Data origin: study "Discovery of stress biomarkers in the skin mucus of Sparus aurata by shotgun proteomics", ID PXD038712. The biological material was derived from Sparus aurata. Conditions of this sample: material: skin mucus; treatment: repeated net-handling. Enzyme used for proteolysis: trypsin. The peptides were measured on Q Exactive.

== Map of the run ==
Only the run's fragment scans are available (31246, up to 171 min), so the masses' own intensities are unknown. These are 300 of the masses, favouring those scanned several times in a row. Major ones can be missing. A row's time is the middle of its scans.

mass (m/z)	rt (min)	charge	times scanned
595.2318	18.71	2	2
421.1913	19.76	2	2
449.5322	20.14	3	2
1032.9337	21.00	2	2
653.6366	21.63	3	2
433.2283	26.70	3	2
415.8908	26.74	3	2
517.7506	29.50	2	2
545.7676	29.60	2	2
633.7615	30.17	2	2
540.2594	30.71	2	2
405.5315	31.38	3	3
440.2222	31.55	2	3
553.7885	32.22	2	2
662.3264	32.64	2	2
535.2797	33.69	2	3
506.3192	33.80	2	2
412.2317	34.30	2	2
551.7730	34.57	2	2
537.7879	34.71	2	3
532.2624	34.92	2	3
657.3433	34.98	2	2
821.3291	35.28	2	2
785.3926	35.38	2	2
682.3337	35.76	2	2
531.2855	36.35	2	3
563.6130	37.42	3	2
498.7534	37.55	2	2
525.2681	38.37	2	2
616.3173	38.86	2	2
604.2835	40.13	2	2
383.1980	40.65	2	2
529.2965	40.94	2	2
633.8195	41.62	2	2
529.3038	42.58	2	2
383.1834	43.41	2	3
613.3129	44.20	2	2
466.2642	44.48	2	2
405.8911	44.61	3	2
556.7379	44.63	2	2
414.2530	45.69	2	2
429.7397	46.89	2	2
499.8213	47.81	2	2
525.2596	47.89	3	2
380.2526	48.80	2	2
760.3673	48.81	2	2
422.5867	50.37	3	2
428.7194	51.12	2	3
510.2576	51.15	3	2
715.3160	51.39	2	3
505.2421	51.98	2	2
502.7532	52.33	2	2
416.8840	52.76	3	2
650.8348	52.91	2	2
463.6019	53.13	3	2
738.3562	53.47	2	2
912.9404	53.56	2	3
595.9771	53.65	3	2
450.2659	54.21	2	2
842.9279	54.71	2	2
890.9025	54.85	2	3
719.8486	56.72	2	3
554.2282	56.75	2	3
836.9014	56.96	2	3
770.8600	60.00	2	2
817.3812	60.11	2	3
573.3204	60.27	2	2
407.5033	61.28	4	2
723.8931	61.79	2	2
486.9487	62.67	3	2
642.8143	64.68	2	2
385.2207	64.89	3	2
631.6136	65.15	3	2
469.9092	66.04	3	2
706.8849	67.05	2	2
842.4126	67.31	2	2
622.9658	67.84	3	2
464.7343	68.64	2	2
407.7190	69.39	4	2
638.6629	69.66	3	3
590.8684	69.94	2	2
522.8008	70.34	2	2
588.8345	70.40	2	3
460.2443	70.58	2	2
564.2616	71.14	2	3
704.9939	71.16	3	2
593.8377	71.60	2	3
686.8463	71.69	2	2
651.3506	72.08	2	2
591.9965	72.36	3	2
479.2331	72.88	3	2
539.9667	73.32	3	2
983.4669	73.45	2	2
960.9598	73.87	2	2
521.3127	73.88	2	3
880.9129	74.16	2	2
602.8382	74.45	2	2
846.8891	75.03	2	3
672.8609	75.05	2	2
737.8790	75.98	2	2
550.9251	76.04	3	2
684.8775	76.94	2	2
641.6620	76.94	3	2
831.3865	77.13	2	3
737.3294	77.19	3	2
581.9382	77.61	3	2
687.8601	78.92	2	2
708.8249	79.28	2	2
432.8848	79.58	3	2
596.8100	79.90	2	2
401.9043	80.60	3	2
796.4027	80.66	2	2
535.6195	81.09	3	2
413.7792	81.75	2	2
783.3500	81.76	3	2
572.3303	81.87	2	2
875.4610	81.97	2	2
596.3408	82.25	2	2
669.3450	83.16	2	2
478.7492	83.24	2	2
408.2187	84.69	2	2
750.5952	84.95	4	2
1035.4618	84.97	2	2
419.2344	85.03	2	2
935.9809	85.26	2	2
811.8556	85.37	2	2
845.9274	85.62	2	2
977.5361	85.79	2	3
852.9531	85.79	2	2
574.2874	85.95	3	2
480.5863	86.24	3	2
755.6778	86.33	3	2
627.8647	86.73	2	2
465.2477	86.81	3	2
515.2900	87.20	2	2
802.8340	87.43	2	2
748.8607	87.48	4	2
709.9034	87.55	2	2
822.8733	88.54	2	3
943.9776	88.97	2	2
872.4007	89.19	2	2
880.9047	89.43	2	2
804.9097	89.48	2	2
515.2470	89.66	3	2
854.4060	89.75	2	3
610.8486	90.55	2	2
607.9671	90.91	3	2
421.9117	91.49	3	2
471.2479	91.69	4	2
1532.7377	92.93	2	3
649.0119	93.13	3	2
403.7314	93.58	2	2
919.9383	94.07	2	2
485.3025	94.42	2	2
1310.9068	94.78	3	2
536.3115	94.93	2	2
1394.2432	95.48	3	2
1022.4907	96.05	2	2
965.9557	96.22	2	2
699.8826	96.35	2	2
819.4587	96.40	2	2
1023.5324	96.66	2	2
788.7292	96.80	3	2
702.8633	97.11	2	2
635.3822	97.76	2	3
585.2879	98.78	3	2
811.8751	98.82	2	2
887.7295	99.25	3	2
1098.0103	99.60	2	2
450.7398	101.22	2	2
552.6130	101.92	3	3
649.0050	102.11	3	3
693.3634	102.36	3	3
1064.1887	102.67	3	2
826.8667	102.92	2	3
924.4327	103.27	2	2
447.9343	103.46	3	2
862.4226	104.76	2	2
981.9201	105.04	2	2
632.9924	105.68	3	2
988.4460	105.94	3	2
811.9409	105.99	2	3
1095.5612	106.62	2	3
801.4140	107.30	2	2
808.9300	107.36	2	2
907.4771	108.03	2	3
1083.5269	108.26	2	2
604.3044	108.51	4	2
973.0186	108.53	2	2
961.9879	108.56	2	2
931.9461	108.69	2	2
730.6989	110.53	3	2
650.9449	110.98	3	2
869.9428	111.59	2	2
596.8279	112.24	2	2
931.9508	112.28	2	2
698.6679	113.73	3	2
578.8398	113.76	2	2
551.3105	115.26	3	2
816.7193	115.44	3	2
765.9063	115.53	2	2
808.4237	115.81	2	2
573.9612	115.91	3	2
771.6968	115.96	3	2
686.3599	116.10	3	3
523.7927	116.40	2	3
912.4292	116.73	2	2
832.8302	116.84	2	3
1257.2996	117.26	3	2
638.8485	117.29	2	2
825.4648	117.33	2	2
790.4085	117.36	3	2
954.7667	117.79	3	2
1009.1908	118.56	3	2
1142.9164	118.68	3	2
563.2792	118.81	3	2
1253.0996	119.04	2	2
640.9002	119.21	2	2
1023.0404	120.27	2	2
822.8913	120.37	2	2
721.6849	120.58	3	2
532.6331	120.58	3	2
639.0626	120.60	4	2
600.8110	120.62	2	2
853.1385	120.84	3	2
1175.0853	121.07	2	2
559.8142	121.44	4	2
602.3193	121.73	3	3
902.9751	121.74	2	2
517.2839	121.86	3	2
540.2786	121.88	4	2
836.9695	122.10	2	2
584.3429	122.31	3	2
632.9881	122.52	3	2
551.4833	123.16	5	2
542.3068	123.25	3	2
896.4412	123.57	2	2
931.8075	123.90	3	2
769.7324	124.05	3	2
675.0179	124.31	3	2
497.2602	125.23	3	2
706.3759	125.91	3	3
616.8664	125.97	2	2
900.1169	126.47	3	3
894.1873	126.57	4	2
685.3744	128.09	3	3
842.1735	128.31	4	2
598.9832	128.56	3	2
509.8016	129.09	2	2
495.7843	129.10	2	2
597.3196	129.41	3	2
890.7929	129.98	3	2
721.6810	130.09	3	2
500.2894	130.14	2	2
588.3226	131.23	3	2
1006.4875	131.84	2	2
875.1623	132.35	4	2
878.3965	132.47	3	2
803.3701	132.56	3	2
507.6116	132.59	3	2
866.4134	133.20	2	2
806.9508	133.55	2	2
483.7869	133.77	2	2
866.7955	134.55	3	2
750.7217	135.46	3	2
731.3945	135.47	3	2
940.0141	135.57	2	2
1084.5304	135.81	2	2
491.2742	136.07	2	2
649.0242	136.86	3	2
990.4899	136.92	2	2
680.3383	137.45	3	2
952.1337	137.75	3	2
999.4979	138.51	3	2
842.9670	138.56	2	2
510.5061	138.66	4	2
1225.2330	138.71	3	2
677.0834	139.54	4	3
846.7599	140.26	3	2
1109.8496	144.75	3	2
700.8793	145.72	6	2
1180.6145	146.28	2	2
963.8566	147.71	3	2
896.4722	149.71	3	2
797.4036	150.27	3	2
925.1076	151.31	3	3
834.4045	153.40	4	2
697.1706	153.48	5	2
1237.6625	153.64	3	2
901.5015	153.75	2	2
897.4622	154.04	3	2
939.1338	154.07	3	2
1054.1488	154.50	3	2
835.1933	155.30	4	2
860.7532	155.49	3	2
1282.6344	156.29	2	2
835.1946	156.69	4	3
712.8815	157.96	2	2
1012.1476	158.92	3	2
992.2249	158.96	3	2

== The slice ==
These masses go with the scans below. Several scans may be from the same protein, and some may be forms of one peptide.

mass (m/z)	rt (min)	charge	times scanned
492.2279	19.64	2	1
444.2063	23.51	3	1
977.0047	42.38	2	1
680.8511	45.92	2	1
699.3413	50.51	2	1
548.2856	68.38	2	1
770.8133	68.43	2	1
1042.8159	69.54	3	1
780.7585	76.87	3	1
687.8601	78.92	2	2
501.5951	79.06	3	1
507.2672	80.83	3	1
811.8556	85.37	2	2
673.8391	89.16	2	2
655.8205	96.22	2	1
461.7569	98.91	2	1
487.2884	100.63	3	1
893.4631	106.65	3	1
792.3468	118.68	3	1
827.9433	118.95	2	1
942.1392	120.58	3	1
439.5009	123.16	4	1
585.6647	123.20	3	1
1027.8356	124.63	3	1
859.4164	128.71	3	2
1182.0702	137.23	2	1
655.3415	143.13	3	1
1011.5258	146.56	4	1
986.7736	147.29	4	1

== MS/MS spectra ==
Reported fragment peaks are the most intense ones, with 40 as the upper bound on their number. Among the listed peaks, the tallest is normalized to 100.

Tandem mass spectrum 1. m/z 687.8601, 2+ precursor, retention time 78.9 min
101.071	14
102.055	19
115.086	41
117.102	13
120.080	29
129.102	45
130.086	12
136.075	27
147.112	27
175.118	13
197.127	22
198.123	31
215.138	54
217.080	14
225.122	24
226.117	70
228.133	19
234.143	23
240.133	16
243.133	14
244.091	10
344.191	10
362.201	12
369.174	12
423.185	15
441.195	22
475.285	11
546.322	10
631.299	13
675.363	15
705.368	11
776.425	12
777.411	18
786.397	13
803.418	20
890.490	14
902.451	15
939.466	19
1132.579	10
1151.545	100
Peaks accounted for:
  147.112 y1
  234.143 y2
  362.201 y3
  475.285 y4
  546.322 y5
  675.363 y6
  803.418 y7
  1132.579 y10
  243.133 b2
  129.102 y1-H2O
  130.086 y1-NH3
  344.191 y3-H2O
  786.397 y7-NH3
  225.122 b2-H2O
  441.195 b4-H2O
  102.055 a1
  215.138 a2
  101.071 imm Q
Sequence: ELDTIQEAIQSK (high, 99%)

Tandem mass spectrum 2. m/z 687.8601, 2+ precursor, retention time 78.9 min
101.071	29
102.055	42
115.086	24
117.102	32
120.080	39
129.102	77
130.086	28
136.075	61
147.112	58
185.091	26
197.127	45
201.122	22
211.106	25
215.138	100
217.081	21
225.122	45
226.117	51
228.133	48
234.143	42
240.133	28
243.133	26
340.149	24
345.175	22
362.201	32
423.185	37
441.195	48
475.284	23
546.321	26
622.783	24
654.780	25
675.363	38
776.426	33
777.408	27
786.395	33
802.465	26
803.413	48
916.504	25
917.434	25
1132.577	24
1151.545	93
The same precursor as scan 1 and at about the same time. Shared peaks include that scan's y1, y2, y3, y4, y5, y6, y7 and y10.
Peaks accounted for:
  147.112 y1
  234.143 y2
  362.201 y3
  475.284 y4
  546.321 y5
  675.363 y6
  803.413 y7
  916.504 y8
  1132.577 y10
  243.133 b2
  129.102 y1-H2O
  130.086 y1-NH3
  345.175 y3-NH3
  786.395 y7-NH3
  225.122 b2-H2O
  340.149 b3-H2O
  441.195 b4-H2O
  102.055 a1
  215.138 a2
  217.081 int. DT
  101.071 imm Q
Sequence: ELDTIQEAIQSK (high, 99%)

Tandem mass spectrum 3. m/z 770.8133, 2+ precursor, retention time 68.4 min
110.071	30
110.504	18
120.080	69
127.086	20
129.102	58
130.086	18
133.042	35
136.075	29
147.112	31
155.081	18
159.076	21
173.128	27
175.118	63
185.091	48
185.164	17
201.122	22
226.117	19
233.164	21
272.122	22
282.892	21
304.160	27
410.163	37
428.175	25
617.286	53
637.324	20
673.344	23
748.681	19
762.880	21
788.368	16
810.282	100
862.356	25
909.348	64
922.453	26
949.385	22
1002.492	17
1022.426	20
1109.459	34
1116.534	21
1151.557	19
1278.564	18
Peaks accounted for:
  175.118 y1
  304.160 y2
  810.282 y6
  909.348 y7
  1022.426 y8
  1109.459 y9
  185.091 b2
  272.122 b3
  133.042 imm C(cam)
Sequence: (+42.01)-AASC(+57.02)SLVC(+57.02)C(+57.02)GEER (high, 99%)

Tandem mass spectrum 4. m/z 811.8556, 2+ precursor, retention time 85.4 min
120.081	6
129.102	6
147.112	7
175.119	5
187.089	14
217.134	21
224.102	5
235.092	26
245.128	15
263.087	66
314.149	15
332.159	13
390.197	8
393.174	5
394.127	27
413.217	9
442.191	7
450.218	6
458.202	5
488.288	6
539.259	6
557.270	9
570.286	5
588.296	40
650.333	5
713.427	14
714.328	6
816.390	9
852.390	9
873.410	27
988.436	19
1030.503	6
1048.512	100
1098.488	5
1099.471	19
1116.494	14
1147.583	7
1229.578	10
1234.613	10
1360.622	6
Peaks accounted for:
  147.112 y1
  390.197 y4
  588.296 y6
  816.390 y8
  873.410 y9
  988.436 y10
  1116.494 y11
  1229.578 y12
  1360.622 y13
  263.087 b2
  394.127 b3
  129.102 y1-H2O
  570.286 y6-H2O
  1098.488 y11-H2O
  1099.471 y11-NH3
  235.092 a2
  442.191 int. PTGAD
Sequence: MMMIQDGPMPTGADK (high, 99%)

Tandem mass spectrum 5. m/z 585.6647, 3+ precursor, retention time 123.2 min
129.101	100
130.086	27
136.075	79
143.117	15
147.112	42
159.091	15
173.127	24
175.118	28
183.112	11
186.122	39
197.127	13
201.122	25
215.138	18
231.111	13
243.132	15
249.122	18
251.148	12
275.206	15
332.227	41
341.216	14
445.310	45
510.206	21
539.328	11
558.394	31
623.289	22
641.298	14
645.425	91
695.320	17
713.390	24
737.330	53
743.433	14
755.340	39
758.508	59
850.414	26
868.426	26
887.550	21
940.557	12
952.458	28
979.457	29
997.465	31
Peaks accounted for:
  147.112 y1
  275.206 y2
  332.227 y3
  445.310 y4
  558.394 y5
  645.425 y6
  758.508 y7
  887.550 y8
  641.298 b5
  755.340 b6
  868.426 b7
  997.465 b8
  129.101 y1-H2O
  130.086 y1-NH3
  510.206 b4-H2O
  623.289 b5-H2O
  737.330 b6-H2O
  850.414 b7-H2O
  979.457 b8-H2O
  249.122 a2
  173.127 int. LS-CO
  183.112 int. LS-H2O
  186.122 int. GK
  201.122 int. LS
  215.138 int. LE-CO
  243.132 int. LE
  251.148 int. HI
  341.216 int. INL
Sequence: EFNHINLELSLLGKK (high, 99%)

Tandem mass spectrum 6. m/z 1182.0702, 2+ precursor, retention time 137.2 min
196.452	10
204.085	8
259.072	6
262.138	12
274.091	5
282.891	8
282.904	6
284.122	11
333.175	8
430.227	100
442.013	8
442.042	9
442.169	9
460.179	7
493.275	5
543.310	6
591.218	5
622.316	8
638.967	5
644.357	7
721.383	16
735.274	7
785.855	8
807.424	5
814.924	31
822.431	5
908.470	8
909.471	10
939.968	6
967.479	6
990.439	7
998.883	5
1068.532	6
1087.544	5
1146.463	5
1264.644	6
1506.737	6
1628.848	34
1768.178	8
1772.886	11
Peaks accounted for:
  262.138 y2
  333.175 y3
  430.227 y4
  543.310 y5
  644.357 y6
  807.424 y7
  908.470 y8
  1264.644 y11
  1628.848 y15
  814.924 y15^2
  1772.886 y17
  460.179 b4
  591.218 b5
  735.274 b7
  442.169 b4-H2O
  284.122 int. PAD
  493.275 int. PGPLQ
  622.316 int. PGPLQE
Sequence: GDWTMGSPGPLQEVTYTIPADK (high, 99%)

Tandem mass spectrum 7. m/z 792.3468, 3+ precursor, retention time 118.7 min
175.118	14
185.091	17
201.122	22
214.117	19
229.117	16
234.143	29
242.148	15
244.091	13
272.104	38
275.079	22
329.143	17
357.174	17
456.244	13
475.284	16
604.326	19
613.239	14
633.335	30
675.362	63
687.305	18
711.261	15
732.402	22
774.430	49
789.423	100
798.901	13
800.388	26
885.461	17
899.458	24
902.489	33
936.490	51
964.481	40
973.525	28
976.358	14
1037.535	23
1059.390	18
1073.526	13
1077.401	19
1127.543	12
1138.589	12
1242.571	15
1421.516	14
Peaks accounted for:
  633.335 y5
  732.402 y6
  789.423 y7
  936.490 y8
  1037.535 y9
  1138.589 y10
  272.104 b2
  976.358 b8
  1077.401 b9
  613.239 b5-NH3
  1059.390 b9-H2O
  1421.516 b12-H2O
  711.261 b12-H2O^2
Sequence: C(+39.99)KPFNEC(+57.02)GTC(+57.02)TTFGVC(+57.02)NIVK (low, 40%)

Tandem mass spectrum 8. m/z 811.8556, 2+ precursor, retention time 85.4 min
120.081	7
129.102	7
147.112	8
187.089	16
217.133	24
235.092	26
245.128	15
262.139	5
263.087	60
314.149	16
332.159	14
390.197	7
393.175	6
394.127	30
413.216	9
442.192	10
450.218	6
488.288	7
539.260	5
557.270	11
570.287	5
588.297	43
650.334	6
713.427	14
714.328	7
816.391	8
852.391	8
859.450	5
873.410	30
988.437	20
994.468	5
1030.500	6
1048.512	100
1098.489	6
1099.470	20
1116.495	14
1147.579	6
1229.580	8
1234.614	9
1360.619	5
Same precursor as scan 4 and at about the same time. The peaks in common include scan 4's y4, y6, y8, y9, y10, y11, y12 and y13.
Peaks accounted for:
  147.112 y1
  262.139 y2
  390.197 y4
  588.297 y6
  816.391 y8
  873.410 y9
  988.437 y10
  1116.495 y11
  1229.580 y12
  1360.619 y13
  263.087 b2
  394.127 b3
  129.102 y1-H2O
  570.287 y6-H2O
  1098.489 y11-H2O
  1099.470 y11-NH3
  235.092 a2
  442.192 int. PTGAD
Sequence: MMMIQDGPMPTGADK (high, 99%)

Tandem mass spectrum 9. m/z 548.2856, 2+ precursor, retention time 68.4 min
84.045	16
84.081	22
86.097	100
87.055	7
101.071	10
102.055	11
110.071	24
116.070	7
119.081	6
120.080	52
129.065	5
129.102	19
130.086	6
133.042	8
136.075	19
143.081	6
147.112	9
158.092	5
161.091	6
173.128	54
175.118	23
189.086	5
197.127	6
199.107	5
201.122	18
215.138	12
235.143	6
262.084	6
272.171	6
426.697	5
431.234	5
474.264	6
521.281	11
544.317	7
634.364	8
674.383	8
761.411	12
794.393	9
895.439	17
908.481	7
Peaks accounted for:
  175.118 y1
  521.281 y4
  634.364 y5
  794.393 y6
  895.439 y7
  201.122 b2
  158.092 y1-NH3
  173.128 a2
  197.127 int. IT-H2O
  215.138 int. IT
  262.084 int. TC(+57.02)
  84.045 imm Q-NH3
  86.097 imm L/I
  101.071 imm Q
  120.080 imm F
  133.042 imm C(cam)
Sequence: SITC(+57.02)IQAFR (high, 99%)

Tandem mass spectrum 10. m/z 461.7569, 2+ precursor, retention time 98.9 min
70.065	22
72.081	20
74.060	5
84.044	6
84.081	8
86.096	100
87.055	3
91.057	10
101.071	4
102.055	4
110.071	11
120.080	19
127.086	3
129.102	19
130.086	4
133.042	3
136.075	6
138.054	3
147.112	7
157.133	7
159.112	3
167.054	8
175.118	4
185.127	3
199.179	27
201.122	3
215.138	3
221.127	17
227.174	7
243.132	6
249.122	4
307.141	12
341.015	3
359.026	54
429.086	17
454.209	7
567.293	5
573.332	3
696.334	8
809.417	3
Peaks accounted for:
  147.112 y1
  307.141 y2
  454.209 y3
  567.293 y4
  696.334 y5
  809.417 y6
  227.174 b2
  129.102 y1-H2O
  130.086 y1-NH3
  199.179 a2
  215.138 int. LE-CO
  243.132 int. LE
  84.044 imm E-H2O
  84.081 imm K-NH3
  86.096 imm L/I
  102.055 imm E
  120.080 imm F
  133.042 imm C(cam)
Sequence: LLELFC(+57.02)K (high, 99%)

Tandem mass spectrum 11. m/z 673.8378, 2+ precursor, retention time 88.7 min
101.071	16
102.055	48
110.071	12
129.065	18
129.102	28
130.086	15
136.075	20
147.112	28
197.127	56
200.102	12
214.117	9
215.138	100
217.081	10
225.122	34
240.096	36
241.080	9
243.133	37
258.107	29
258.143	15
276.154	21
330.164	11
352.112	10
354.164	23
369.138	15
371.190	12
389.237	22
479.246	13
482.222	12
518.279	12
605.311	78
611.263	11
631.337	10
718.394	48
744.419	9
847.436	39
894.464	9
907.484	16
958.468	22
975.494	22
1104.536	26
Peaks accounted for:
  147.112 y1
  276.154 y2
  389.237 y3
  518.279 y4
  605.311 y5
  718.394 y6
  847.436 y7
  975.494 y8
  1104.536 y9
  243.133 b2
  129.102 y1-H2O
  130.086 y1-NH3
  258.143 y2-H2O
  958.468 y8-NH3
  479.246 y8-H2O^2
  225.122 b2-H2O
  354.164 b3-H2O
  482.222 b4-H2O
  611.263 b5-H2O
  102.055 a1
  215.138 a2
  217.081 int. SE
  240.096 int. EQ-H2O
  258.107 int. EQ
  330.164 int. EIS
  371.190 int. LEQ
  101.071 imm Q
Sequence: ELEQEISELEK (high, 99%)

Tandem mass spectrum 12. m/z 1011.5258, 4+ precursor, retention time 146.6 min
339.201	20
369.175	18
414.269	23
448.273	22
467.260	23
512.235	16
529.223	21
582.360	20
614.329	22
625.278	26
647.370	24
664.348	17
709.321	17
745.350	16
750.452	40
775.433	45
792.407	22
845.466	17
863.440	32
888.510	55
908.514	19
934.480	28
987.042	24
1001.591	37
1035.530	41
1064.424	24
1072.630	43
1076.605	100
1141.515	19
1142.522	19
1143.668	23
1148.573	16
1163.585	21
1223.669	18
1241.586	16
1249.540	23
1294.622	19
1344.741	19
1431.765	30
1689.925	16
Peaks accounted for:
  448.273 y4
  647.370 y6
  775.433 y7
  888.510 y8
  1001.591 y9
  1072.630 y10
  1143.668 y11
  1344.741 y13
  1431.765 y14
  709.321 b14^2
Sequence: SGVNC(+57.02)AVSAAQKDELVLEGNDIELVSNSAALIQQATTVK (fairly high, 90%)

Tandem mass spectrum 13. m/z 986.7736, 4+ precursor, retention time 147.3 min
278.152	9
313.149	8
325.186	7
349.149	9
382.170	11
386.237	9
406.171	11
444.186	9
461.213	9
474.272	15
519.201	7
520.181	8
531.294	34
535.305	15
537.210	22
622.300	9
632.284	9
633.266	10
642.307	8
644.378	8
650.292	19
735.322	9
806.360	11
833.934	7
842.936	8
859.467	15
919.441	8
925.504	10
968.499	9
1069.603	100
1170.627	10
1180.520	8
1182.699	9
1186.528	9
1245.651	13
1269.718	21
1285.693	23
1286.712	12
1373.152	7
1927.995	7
Peaks accounted for:
  278.152 y2
  474.272 y4
  531.294 y5
  644.378 y6
  859.467 y8
  1069.603 y10
  535.305 y10^2
  1269.718 y12
  349.149 b3
  406.171 b4
  537.210 b5
  650.292 b6
  519.201 b5-H2O
  520.181 b5-NH3
  632.284 b6-H2O
  633.266 b6-NH3
  622.300 a6
  313.149 int. PSQ
  325.186 int. PIN
  444.186 int. MPSQ
  642.307 int. PSQSIE
Sequence: NSFGMIPTSPLPIHTPLMPSQSIEVSLPINTIGPVMK (fairly high, 90%)

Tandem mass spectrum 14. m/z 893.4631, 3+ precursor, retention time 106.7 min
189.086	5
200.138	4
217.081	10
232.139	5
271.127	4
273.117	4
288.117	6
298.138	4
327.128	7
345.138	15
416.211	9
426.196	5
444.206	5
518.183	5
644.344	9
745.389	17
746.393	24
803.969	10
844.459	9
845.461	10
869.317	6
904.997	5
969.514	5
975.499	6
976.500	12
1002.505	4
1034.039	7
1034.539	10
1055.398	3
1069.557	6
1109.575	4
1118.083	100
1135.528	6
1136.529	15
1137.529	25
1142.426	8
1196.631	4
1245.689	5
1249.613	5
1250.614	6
Peaks accounted for:
  232.139 y2
  803.969 y15^2
  904.997 y17^2
  969.514 y18^2
  1034.039 y19^2
  1069.557 y20^2
  1118.083 y21^2
  217.081 b2
  288.117 b3
  345.138 b4
  444.206 b5
  1109.575 y21-NH3^2
  327.128 b4-H2O
  426.196 b5-H2O
  189.086 a2
  416.211 a5
  298.138 int. PAE
  1034.539 y19^2 isotope
Sequence: SEAGVPAEESDQLLIRPLGAGQEVGR (fairly high, 90%)

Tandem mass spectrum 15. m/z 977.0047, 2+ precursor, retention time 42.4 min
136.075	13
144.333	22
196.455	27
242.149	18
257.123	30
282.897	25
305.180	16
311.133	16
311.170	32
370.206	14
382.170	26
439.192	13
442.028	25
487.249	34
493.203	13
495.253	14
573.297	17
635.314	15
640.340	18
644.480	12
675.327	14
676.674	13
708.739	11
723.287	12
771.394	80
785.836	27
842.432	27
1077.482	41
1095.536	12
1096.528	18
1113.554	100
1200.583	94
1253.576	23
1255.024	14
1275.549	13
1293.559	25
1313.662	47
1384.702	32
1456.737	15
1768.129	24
Peaks accounted for:
  305.180 y3
  573.297 y6
  771.394 y8
  842.432 y9
  1113.554 y12
  1200.583 y13
  1313.662 y14
  1384.702 y15
  242.149 b2
  370.206 b3
  640.340 b6
  1095.536 y12-H2O
  1096.528 y12-NH3
  257.123 int. QQ
Sequence: LQQQAALSPSSAPTGPNASK (high, 99%)

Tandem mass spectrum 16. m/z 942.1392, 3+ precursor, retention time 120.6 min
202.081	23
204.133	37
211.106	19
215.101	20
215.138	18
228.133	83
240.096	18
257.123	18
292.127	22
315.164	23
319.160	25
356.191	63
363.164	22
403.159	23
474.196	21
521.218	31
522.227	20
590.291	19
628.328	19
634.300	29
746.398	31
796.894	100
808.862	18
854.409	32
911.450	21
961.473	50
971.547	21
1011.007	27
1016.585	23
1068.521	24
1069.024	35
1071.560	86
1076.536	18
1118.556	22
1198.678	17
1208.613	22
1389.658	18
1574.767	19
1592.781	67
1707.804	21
Peaks accounted for:
  204.133 y2
  319.160 y3
  521.218 y5
  634.300 y6
  1071.560 y10
  1208.613 y11
  1592.781 y15
  796.894 y15^2
  1707.804 y16
  854.409 y16^2
  961.473 y18^2
  1011.007 y19^2
  1068.521 y20^2
  228.133 b2
  356.191 b3
  590.291 b5
  1574.767 y15-H2O
  211.106 b2-NH3
  215.101 int. VD
  215.138 int. TL
  257.123 int. QQ
  292.127 int. QY
  363.164 int. QYA
  522.227 int. PDTAH
  1069.024 y20^2 isotope
Sequence: VQQYAVDVTLDPDTAHPNLILSDDGK (high, 99%)

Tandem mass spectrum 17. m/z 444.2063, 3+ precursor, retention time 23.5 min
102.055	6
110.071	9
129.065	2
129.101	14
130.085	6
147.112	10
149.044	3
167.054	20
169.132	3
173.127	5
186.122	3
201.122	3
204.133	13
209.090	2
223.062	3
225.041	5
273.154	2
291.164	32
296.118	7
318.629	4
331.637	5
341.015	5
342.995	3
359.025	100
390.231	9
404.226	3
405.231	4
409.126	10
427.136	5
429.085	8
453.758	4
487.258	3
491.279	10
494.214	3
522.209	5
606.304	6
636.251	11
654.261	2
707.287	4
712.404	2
Peaks accounted for:
  147.112 y1
  204.133 y2
  291.164 y3
  390.231 y4
  491.279 y5
  606.304 y6
  427.136 b3
  654.261 b5
  129.101 y1-H2O
  130.085 y1-NH3
  186.122 y2-H2O
  273.154 y3-H2O
  409.126 b3-H2O
  522.209 b4-H2O
  636.251 b5-H2O
  318.629 b5-H2O^2
  707.287 b6-H2O
  102.055 a1
  173.127 int. TV-CO
  201.122 int. TV
  110.071 imm H
Sequence: EC(+57.02)HLNADTVSGK (high, 99%)

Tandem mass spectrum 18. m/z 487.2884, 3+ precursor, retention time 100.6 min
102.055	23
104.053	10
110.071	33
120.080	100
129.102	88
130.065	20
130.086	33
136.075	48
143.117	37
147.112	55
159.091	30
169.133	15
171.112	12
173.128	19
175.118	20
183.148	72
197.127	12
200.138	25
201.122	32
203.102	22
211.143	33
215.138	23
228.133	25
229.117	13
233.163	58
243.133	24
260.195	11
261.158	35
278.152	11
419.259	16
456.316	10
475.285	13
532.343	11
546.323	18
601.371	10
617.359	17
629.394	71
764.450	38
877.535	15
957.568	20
Peaks accounted for:
  147.112 y1
  419.259 y4
  532.343 y5
  629.394 y6
  957.568 y9
  261.158 b2
  129.102 y1-H2O
  130.086 y1-NH3
  233.163 a2
  102.055 imm E
  120.080 imm F
Sequence: LFLETNLPLSGKK (high, 99%)

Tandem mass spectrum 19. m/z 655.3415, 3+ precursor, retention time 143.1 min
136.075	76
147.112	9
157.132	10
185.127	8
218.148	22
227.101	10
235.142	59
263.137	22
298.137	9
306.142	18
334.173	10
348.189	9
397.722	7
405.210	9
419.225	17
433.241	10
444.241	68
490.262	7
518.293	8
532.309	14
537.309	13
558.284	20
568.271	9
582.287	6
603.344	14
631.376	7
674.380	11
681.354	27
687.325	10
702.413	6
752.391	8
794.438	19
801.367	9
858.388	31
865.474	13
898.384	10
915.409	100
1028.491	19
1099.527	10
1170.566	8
Peaks accounted for:
  147.112 y1
  218.148 y2
  444.241 y4
  558.284 y5
  687.325 y6
  801.367 y7
  858.388 y8
  915.409 y9
  1028.491 y10
  1099.527 y11
  1170.566 y12
  263.137 b2
  334.173 b3
  405.210 b4
  568.271 b5
  681.354 b6
  794.438 b7
  865.474 b8
  898.384 y9-NH3
  235.142 a2
  157.132 int. LA-CO
  185.127 int. LA
  227.101 int. PE
  298.137 int. PEA
  306.142 int. AAY
  348.189 int. AYL
  419.225 int. AAYL
  136.075 imm Y
Sequence: YVAAYLLAALGGNENPEAK (high, 99%)

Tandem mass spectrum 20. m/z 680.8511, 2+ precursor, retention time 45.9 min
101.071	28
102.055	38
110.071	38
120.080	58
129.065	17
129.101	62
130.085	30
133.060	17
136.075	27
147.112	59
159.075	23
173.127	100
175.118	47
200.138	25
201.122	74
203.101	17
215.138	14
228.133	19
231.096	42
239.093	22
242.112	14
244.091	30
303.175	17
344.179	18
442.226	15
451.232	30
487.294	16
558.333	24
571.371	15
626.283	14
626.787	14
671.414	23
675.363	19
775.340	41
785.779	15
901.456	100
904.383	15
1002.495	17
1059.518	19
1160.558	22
Peaks accounted for:
  147.112 y1
  675.363 y6
  901.456 y8
  451.232 y8^2
  1002.495 y9
  1059.518 y10
  201.122 b2
  129.101 y1-H2O
  130.085 y1-NH3
  200.138 y2-H2O
  442.226 b5-H2O
  173.127 a2
  101.071 imm Q
  102.055 imm E
Sequence: SLTGTPESIEQAK (high, 99%)

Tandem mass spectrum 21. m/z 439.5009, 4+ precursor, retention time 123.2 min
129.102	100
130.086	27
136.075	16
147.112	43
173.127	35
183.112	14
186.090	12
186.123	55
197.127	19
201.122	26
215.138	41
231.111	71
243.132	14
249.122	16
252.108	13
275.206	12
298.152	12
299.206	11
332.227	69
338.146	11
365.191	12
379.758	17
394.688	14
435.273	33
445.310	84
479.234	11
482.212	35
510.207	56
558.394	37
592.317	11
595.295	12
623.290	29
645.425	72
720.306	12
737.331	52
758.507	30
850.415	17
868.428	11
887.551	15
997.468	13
The same neutral mass as scan 5, in a different charge state and at about the same time. Recurring here: that scan's y1, y2, y3, y4, y5, y6, y7 and y8.
Peaks accounted for:
  147.112 y1
  275.206 y2
  332.227 y3
  445.310 y4
  558.394 y5
  645.425 y6
  758.507 y7
  379.758 y7^2
  887.551 y8
  868.428 b7
  997.468 b8
  129.102 y1-H2O
  130.086 y1-NH3
  435.273 y8-H2O^2
  510.207 b4-H2O
  623.290 b5-H2O
  737.331 b6-H2O
  850.415 b7-H2O
  249.122 a2
  173.127 int. LS-CO
  183.112 int. LS-H2O
  186.123 int. GK
  201.122 int. LS
  215.138 int. LE-CO
  243.132 int. LE
  252.108 int. NH
  299.206 int. LGK
  365.191 int. NHI
  479.234 int. NHIN
Sequence: EFNHINLELSLLGKK (high, 99%)

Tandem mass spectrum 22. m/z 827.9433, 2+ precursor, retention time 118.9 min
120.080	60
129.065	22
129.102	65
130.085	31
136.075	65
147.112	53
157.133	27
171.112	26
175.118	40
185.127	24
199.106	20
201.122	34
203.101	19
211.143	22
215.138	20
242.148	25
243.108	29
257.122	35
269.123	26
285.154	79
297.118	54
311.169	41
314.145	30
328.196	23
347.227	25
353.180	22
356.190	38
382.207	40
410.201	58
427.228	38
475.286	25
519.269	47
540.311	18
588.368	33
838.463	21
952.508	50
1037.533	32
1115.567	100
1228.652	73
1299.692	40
Peaks accounted for:
  147.112 y1
  347.227 y3
  475.286 y4
  588.368 y5
  838.463 y7
  952.508 y8
  1115.567 y9
  1228.652 y10
  1299.692 y11
  171.112 b2
  285.154 b3
  356.190 b4
  427.228 b5
  540.311 b6
  129.102 y1-H2O
  130.085 y1-NH3
  410.201 b5-NH3
  328.196 a4
  157.133 int. AL-CO
  185.127 int. AL
  201.122 int. SL
  242.148 int. LQ
  243.108 int. GNA
  257.122 int. NAA
  314.145 int. GNAA
  136.075 imm Y
Sequence: LGNAALYNSYLQSLK (high, 99%)

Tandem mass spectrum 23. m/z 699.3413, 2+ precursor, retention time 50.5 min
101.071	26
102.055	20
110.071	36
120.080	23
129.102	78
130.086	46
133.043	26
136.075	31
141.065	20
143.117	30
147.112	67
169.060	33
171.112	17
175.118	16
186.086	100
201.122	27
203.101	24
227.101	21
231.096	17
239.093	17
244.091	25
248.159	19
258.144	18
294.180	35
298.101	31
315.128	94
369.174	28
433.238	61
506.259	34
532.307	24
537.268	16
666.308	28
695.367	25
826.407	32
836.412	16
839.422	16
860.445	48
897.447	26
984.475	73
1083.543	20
Peaks accounted for:
  147.112 y1
  433.238 y4
  532.307 y5
  695.367 y6
  826.407 y7
  897.447 y8
  984.475 y9
  1083.543 y10
  186.086 b2
  315.128 b3
  129.102 y1-H2O
  130.086 y1-NH3
  258.144 y2-NH3
  169.060 b2-NH3
  298.101 b3-NH3
  244.091 int. NE
  101.071 imm Q
  102.055 imm E
  136.075 imm Y
Sequence: ANEVSAMYVSAQK (high, 99%)

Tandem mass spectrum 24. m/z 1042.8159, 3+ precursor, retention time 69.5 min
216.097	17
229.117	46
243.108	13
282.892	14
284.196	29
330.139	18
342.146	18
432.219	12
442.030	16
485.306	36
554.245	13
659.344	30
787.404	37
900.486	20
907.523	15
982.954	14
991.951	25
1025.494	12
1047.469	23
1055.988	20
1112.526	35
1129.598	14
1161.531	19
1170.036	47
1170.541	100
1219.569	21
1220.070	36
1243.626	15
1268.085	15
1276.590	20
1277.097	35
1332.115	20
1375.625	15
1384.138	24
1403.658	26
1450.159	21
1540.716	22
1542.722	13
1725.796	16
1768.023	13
Peaks accounted for:
  432.219 y3
  659.344 y5
  787.404 y6
  900.486 y7
  1129.598 y9
  1243.626 y10
  1403.658 y11
  1540.716 y12
  1725.796 y14
  991.951 y16^2
  1055.988 y17^2
  1112.526 y18^2
  1170.036 y19^2
  1219.569 y20^2
  1276.590 y21^2
  1384.138 y23^2
  229.117 b2
  982.954 y16-H2O^2
  1047.469 y17-NH3^2
  1268.085 y21-NH3^2
  1332.115 y22-NH3^2
  1375.625 y23-NH3^2
  342.146 b3-H2O
  216.097 int. SQ
  243.108 int. QN
  330.139 int. SQN
  1170.541 y19^2 isotope
  1220.070 y20^2 isotope
  1277.097 y21^2 isotope
Sequence: EVMSQNVDLQEQNAHC(+57.02)NTQIQNLQER (high, 99%)

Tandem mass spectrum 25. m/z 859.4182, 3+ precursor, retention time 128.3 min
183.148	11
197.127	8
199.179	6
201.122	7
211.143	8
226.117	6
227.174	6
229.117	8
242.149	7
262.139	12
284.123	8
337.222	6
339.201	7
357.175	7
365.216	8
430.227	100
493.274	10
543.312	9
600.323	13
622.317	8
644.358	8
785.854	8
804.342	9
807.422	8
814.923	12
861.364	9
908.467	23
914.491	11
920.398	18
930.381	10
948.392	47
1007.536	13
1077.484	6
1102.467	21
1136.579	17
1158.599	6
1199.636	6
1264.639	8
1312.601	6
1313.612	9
Relative to scan 6, this peptide measures about 213.11 Da heavier. Recurring here: scan 6's y2, y4, y5, y6, y7, y8, y11 and y15^2. Shifted by that mass: that scan's b5 to 804.342 (b7 here), b7 to 948.392 (b9 here).
Peaks accounted for:
  262.139 y2
  430.227 y4
  543.312 y5
  644.358 y6
  807.422 y7
  908.467 y8
  1007.536 y9
  1136.579 y10
  1264.639 y11
  814.923 y15^2
  804.342 b7
  861.364 b8
  948.392 b9
  1102.467 b11
  1312.601 b13
  930.381 b9-H2O
  920.398 a9
  183.148 int. PL-CO
  201.122 int. VT
  211.143 int. PL
  229.117 int. EV
  242.149 int. LQ
  284.123 int. PAD
  339.201 int. PLQ
  357.175 int. QEV
  365.216 int. PGPL
  493.274 int. PGPLQ
  622.317 int. PGPLQE
  1313.612 b13 isotope
Sequence: GRGDWTMGSPGPLQEVTYTIPADK (high, 99%)

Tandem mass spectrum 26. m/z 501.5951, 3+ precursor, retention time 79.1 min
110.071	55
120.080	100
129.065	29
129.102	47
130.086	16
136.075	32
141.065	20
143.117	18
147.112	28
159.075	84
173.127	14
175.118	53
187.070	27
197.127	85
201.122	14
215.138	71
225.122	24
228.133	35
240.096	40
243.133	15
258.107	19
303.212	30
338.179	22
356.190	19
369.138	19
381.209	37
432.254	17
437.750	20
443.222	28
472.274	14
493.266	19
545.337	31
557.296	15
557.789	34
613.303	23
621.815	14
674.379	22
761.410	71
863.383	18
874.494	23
Relative to scan 11, this peptide measures about 156.10 Da heavier. The peaks in common include that scan's b2. Moved by the same mass: scan 11's y1 to 303.212 (y2 here), y2 to 432.254 (y3 here), y3 to 545.337 (y4 here), y4 to 674.379 (y5 here), y5 to 761.410 (y6 here).
Peaks accounted for:
  175.118 y1
  303.212 y2
  432.254 y3
  545.337 y4
  674.379 y5
  761.410 y6
  381.209 y6^2
  874.494 y7
  437.750 y7^2
  243.133 b2
  493.266 y8-H2O^2
  557.296 y9-H2O^2
  557.789 y9-NH3^2
  621.815 y10-H2O^2
  225.122 b2-H2O
  215.138 a2
Sequence: ELEQEISELEKR (high, 99%)

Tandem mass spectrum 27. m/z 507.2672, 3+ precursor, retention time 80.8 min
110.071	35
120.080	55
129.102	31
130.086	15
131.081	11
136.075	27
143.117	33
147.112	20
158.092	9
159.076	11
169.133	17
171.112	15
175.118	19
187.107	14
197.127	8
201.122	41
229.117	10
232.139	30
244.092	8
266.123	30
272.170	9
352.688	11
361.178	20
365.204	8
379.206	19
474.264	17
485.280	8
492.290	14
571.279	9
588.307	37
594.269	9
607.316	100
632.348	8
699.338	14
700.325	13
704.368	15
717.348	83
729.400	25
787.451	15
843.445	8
Peaks accounted for:
  175.118 y1
  232.139 y2
  361.178 y3
  474.264 y4
  588.307 y5
  717.348 y6
  266.123 b2
  379.206 b3
  492.290 b4
  607.316 b5
  704.368 b6
  352.688 b6^2
  158.092 y1-NH3
  571.279 y5-NH3
  699.338 y6-H2O
  700.325 y6-NH3
  169.133 int. PV-CO
  197.127 int. PV
  201.122 int. ID-CO
  229.117 int. ID
  244.092 int. EN
  110.071 imm H
Sequence: HQLIDPVENLEGR (high, 99%)

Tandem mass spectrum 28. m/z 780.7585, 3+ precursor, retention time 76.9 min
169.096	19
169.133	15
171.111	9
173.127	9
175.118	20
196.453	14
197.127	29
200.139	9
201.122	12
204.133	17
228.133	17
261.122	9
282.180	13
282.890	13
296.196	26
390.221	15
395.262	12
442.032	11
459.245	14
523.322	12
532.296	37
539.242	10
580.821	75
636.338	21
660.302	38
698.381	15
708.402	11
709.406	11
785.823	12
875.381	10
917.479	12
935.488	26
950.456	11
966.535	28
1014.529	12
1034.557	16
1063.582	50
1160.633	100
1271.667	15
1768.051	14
Peaks accounted for:
  204.133 y2
  966.535 y10
  1063.582 y11
  532.296 y11^2
  1160.633 y12
  580.821 y12^2
  197.127 b2
  296.196 b3
  395.262 b4
  523.322 b5
  708.402 b7
  1271.667 y13-NH3
  636.338 y13-NH3^2
  1014.529 y21-NH3^2
  935.488 b10-H2O
  1034.557 b11-H2O
  169.133 a2
  171.111 int. GL
  200.139 int. VQ-CO
  228.133 int. VQ
Sequence: VPVVQNAASSVQPPPIHSSAGLGK (fairly high, 90%)

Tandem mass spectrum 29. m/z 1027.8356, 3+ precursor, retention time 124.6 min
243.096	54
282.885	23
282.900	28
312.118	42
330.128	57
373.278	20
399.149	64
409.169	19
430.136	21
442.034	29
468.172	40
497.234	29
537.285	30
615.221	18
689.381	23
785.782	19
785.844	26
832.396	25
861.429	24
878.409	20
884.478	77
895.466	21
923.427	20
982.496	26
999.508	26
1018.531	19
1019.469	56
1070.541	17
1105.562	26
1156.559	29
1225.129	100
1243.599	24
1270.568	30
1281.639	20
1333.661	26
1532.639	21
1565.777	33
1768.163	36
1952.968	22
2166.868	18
Peaks accounted for:
  884.478 y10
  999.508 y11
  1105.562 y22^2
  1225.129 y25^2
  243.096 b2
  330.128 b3
  312.118 b3-H2O
  399.149 b4-H2O
  615.221 b6-H2O
  497.234 int. PAAAAD
Sequence: (+42.01)-AESSSEPAAAADLLIEQNKDDPAGPAGSISK (low, 60%)

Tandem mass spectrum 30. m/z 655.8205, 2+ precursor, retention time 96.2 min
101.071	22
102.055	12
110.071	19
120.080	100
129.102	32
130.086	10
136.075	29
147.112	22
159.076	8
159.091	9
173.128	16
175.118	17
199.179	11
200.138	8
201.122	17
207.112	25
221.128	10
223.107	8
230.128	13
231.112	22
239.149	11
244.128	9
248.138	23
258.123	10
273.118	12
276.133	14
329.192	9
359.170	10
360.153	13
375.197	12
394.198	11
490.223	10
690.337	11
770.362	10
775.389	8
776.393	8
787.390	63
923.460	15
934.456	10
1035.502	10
Peaks accounted for:
  147.112 y1
  375.197 y3
  490.223 y4
  690.337 y6
  787.390 y7
  394.198 y7^2
  934.456 y8
  1035.502 y9
  276.133 b2
  129.102 y1-H2O
  130.086 y1-NH3
  244.128 y2-NH3
  770.362 y7-NH3
  258.123 b2-H2O
  359.170 b3-H2O
  360.153 b3-NH3
  101.071 a1
  248.138 a2
  173.128 int. SL-CO
  201.122 int. SL
  120.080 imm F
Sequence: QFTFPSLDNNK (high, 99%)

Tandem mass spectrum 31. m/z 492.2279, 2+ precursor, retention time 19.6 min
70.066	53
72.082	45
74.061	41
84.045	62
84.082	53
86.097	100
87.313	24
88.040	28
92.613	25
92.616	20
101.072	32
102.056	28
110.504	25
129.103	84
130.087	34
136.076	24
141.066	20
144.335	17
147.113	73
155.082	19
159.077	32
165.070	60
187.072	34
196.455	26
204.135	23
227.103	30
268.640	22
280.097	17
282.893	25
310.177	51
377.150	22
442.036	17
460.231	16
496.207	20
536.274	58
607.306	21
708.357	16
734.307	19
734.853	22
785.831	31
Peaks accounted for:
  147.113 y1
  310.177 y2
  536.274 y4
  268.640 y4^2
  607.306 y5
  708.357 y6
  377.150 b3
  129.103 y1-H2O
  130.087 y1-NH3
  460.231 p-CH4SO^2
  70.066 imm P
  74.061 imm T
  84.045 imm E-H2O
  84.082 imm K-NH3
  101.072 imm Q
  102.056 imm E
  136.076 imm Y
Sequence: M(+15.99)QTAPEYK (high, 99%)

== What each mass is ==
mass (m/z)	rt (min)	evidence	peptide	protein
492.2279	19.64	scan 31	M(+15.99)QTAPEYK	ARHGAP35
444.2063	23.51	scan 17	EC(+57.02)HLNADTVSGK	AP2B1
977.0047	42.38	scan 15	LQQQAALSPSSAPTGPNASK	GATAD2B
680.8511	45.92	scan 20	SLTGTPESIEQAK	Far upstream element-binding protein 3-like (A0A671TP45)
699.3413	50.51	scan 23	ANEVSAMYVSAQK	UACA
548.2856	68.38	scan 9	SITC(+57.02)IQAFR	XRCC5
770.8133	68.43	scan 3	(+42.01)-AASC(+57.02)SLVC(+57.02)C(+57.02)GEER	polr1e
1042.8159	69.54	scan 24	EVMSQNVDLQEQNAHC(+57.02)NTQIQNLQER	UACA
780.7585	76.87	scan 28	VPVVQNAASSVQPPPIHSSAGLGK	GATAD2B
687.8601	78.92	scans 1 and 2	ELDTIQEAIQSK	UACA
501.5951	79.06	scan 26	ELEQEISELEKR	E3 ubiquitin-protein ligase TRIM39-like (A0A671UEK1)
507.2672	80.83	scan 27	HQLIDPVENLEGR	a variant or close relative of E3 ubiquitin-protein ligase TRIM39-like (A0A671UEK1)
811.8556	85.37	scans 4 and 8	MMMIQDGPMPTGADK	Far upstream element-binding protein 3-like (A0A671TP45)
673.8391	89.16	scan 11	ELEQEISELEK	E3 ubiquitin-protein ligase TRIM39-like (A0A671UEK1)
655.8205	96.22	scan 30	QFTFPSLDNNK	XRCC5
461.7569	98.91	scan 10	LLELFC(+57.02)K	E3 ubiquitin-protein ligase TRIM39-like (A0A671UEK1)
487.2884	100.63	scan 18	LFLETNLPLSGKK	NOP56
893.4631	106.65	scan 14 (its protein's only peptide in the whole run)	SEAGVPAEESDQLLIRPLGAGQEVGR	CPSF3 (rests on one peptide)
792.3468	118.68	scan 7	C(+39.99)KPFNEC(+57.02)GTC(+57.02)TTFGVC(+57.02)NIVK (only a guess)	CTSZ, if the peptide is right
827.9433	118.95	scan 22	LGNAALYNSYLQSLK	XRCC5
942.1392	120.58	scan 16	VQQYAVDVTLDPDTAHPNLILSDDGK	a variant or close relative of E3 ubiquitin-protein ligase TRIM39-like (A0A671UEK1)
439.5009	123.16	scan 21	EFNHINLELSLLGKK	RPL9
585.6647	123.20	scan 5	EFNHINLELSLLGKK	RPL9
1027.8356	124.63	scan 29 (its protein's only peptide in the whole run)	(+42.01)-AESSSEPAAAADLLIEQNKDDPAGPAGSISK (uncertain)	MINDY1, if the peptide is right (rests on one peptide)
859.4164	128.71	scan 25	GRGDWTMGSPGPLQEVTYTIPADK	Far upstream element-binding protein 3-like (A0A671TP45)
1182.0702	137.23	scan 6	GDWTMGSPGPLQEVTYTIPADK	Far upstream element-binding protein 3-like (A0A671TP45)
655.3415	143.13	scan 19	YVAAYLLAALGGNENPEAK	Large ribosomal subunit protein P2 (A0A671TSZ7)
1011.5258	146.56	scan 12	SGVNC(+57.02)AVSAAQKDELVLEGNDIELVSNSAALIQQATTVK	RPL9
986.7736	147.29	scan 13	NSFGMIPTSPLPIHTPLMPSQSIEVSLPINTIGPVMK	AP2B1

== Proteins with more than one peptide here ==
- Scans 1, 2, 23 and 24: 3 peptides of Uveal autoantigen with coiled-coil domains and ankyrin repeats (UACA, A0A671TN14). These scans cover residues 936-948, 963-974 and 1071-1096 of its 1409 residues.
- Scans 4, 6, 8, 20 and 25: 4 peptides of Far upstream element-binding protein 3-like (LOC115581238, A0A671TP45). These scans cover residues 130-142, 200-214 and 344-367 of its 562 residues.
- Scans 5, 12 and 21: 2 peptides of Large ribosomal subunit protein uL6 (RPL9, A0A671TGX5). These scans cover residues 52-66 and 145-183 of its 207 residues.
- Scans 9, 22 and 30: 3 peptides of X-ray repair cross-complementing protein 5 (XRCC5, A0A671Z2U8). These scans cover residues 426-436, 628-636 and 642-656 of its 725 residues.
- Scans 10, 11, 16, 26 and 27: 5 peptides of E3 ubiquitin-protein ligase TRIM39-like (LOC115586077, A0A671UEK1) or of its close relatives.
- Scans 13 and 17: 2 peptides of AP complex subunit beta (AP2B1, A0A671WDN0). These scans cover residues 776-812 and 872-883 of its 953 residues.
- Scans 15 and 28: 2 peptides of GATA zinc finger domain containing 2B (GATAD2B, A0A671WIS0). These scans cover residues 215-238 and 507-526 of its 658 residues.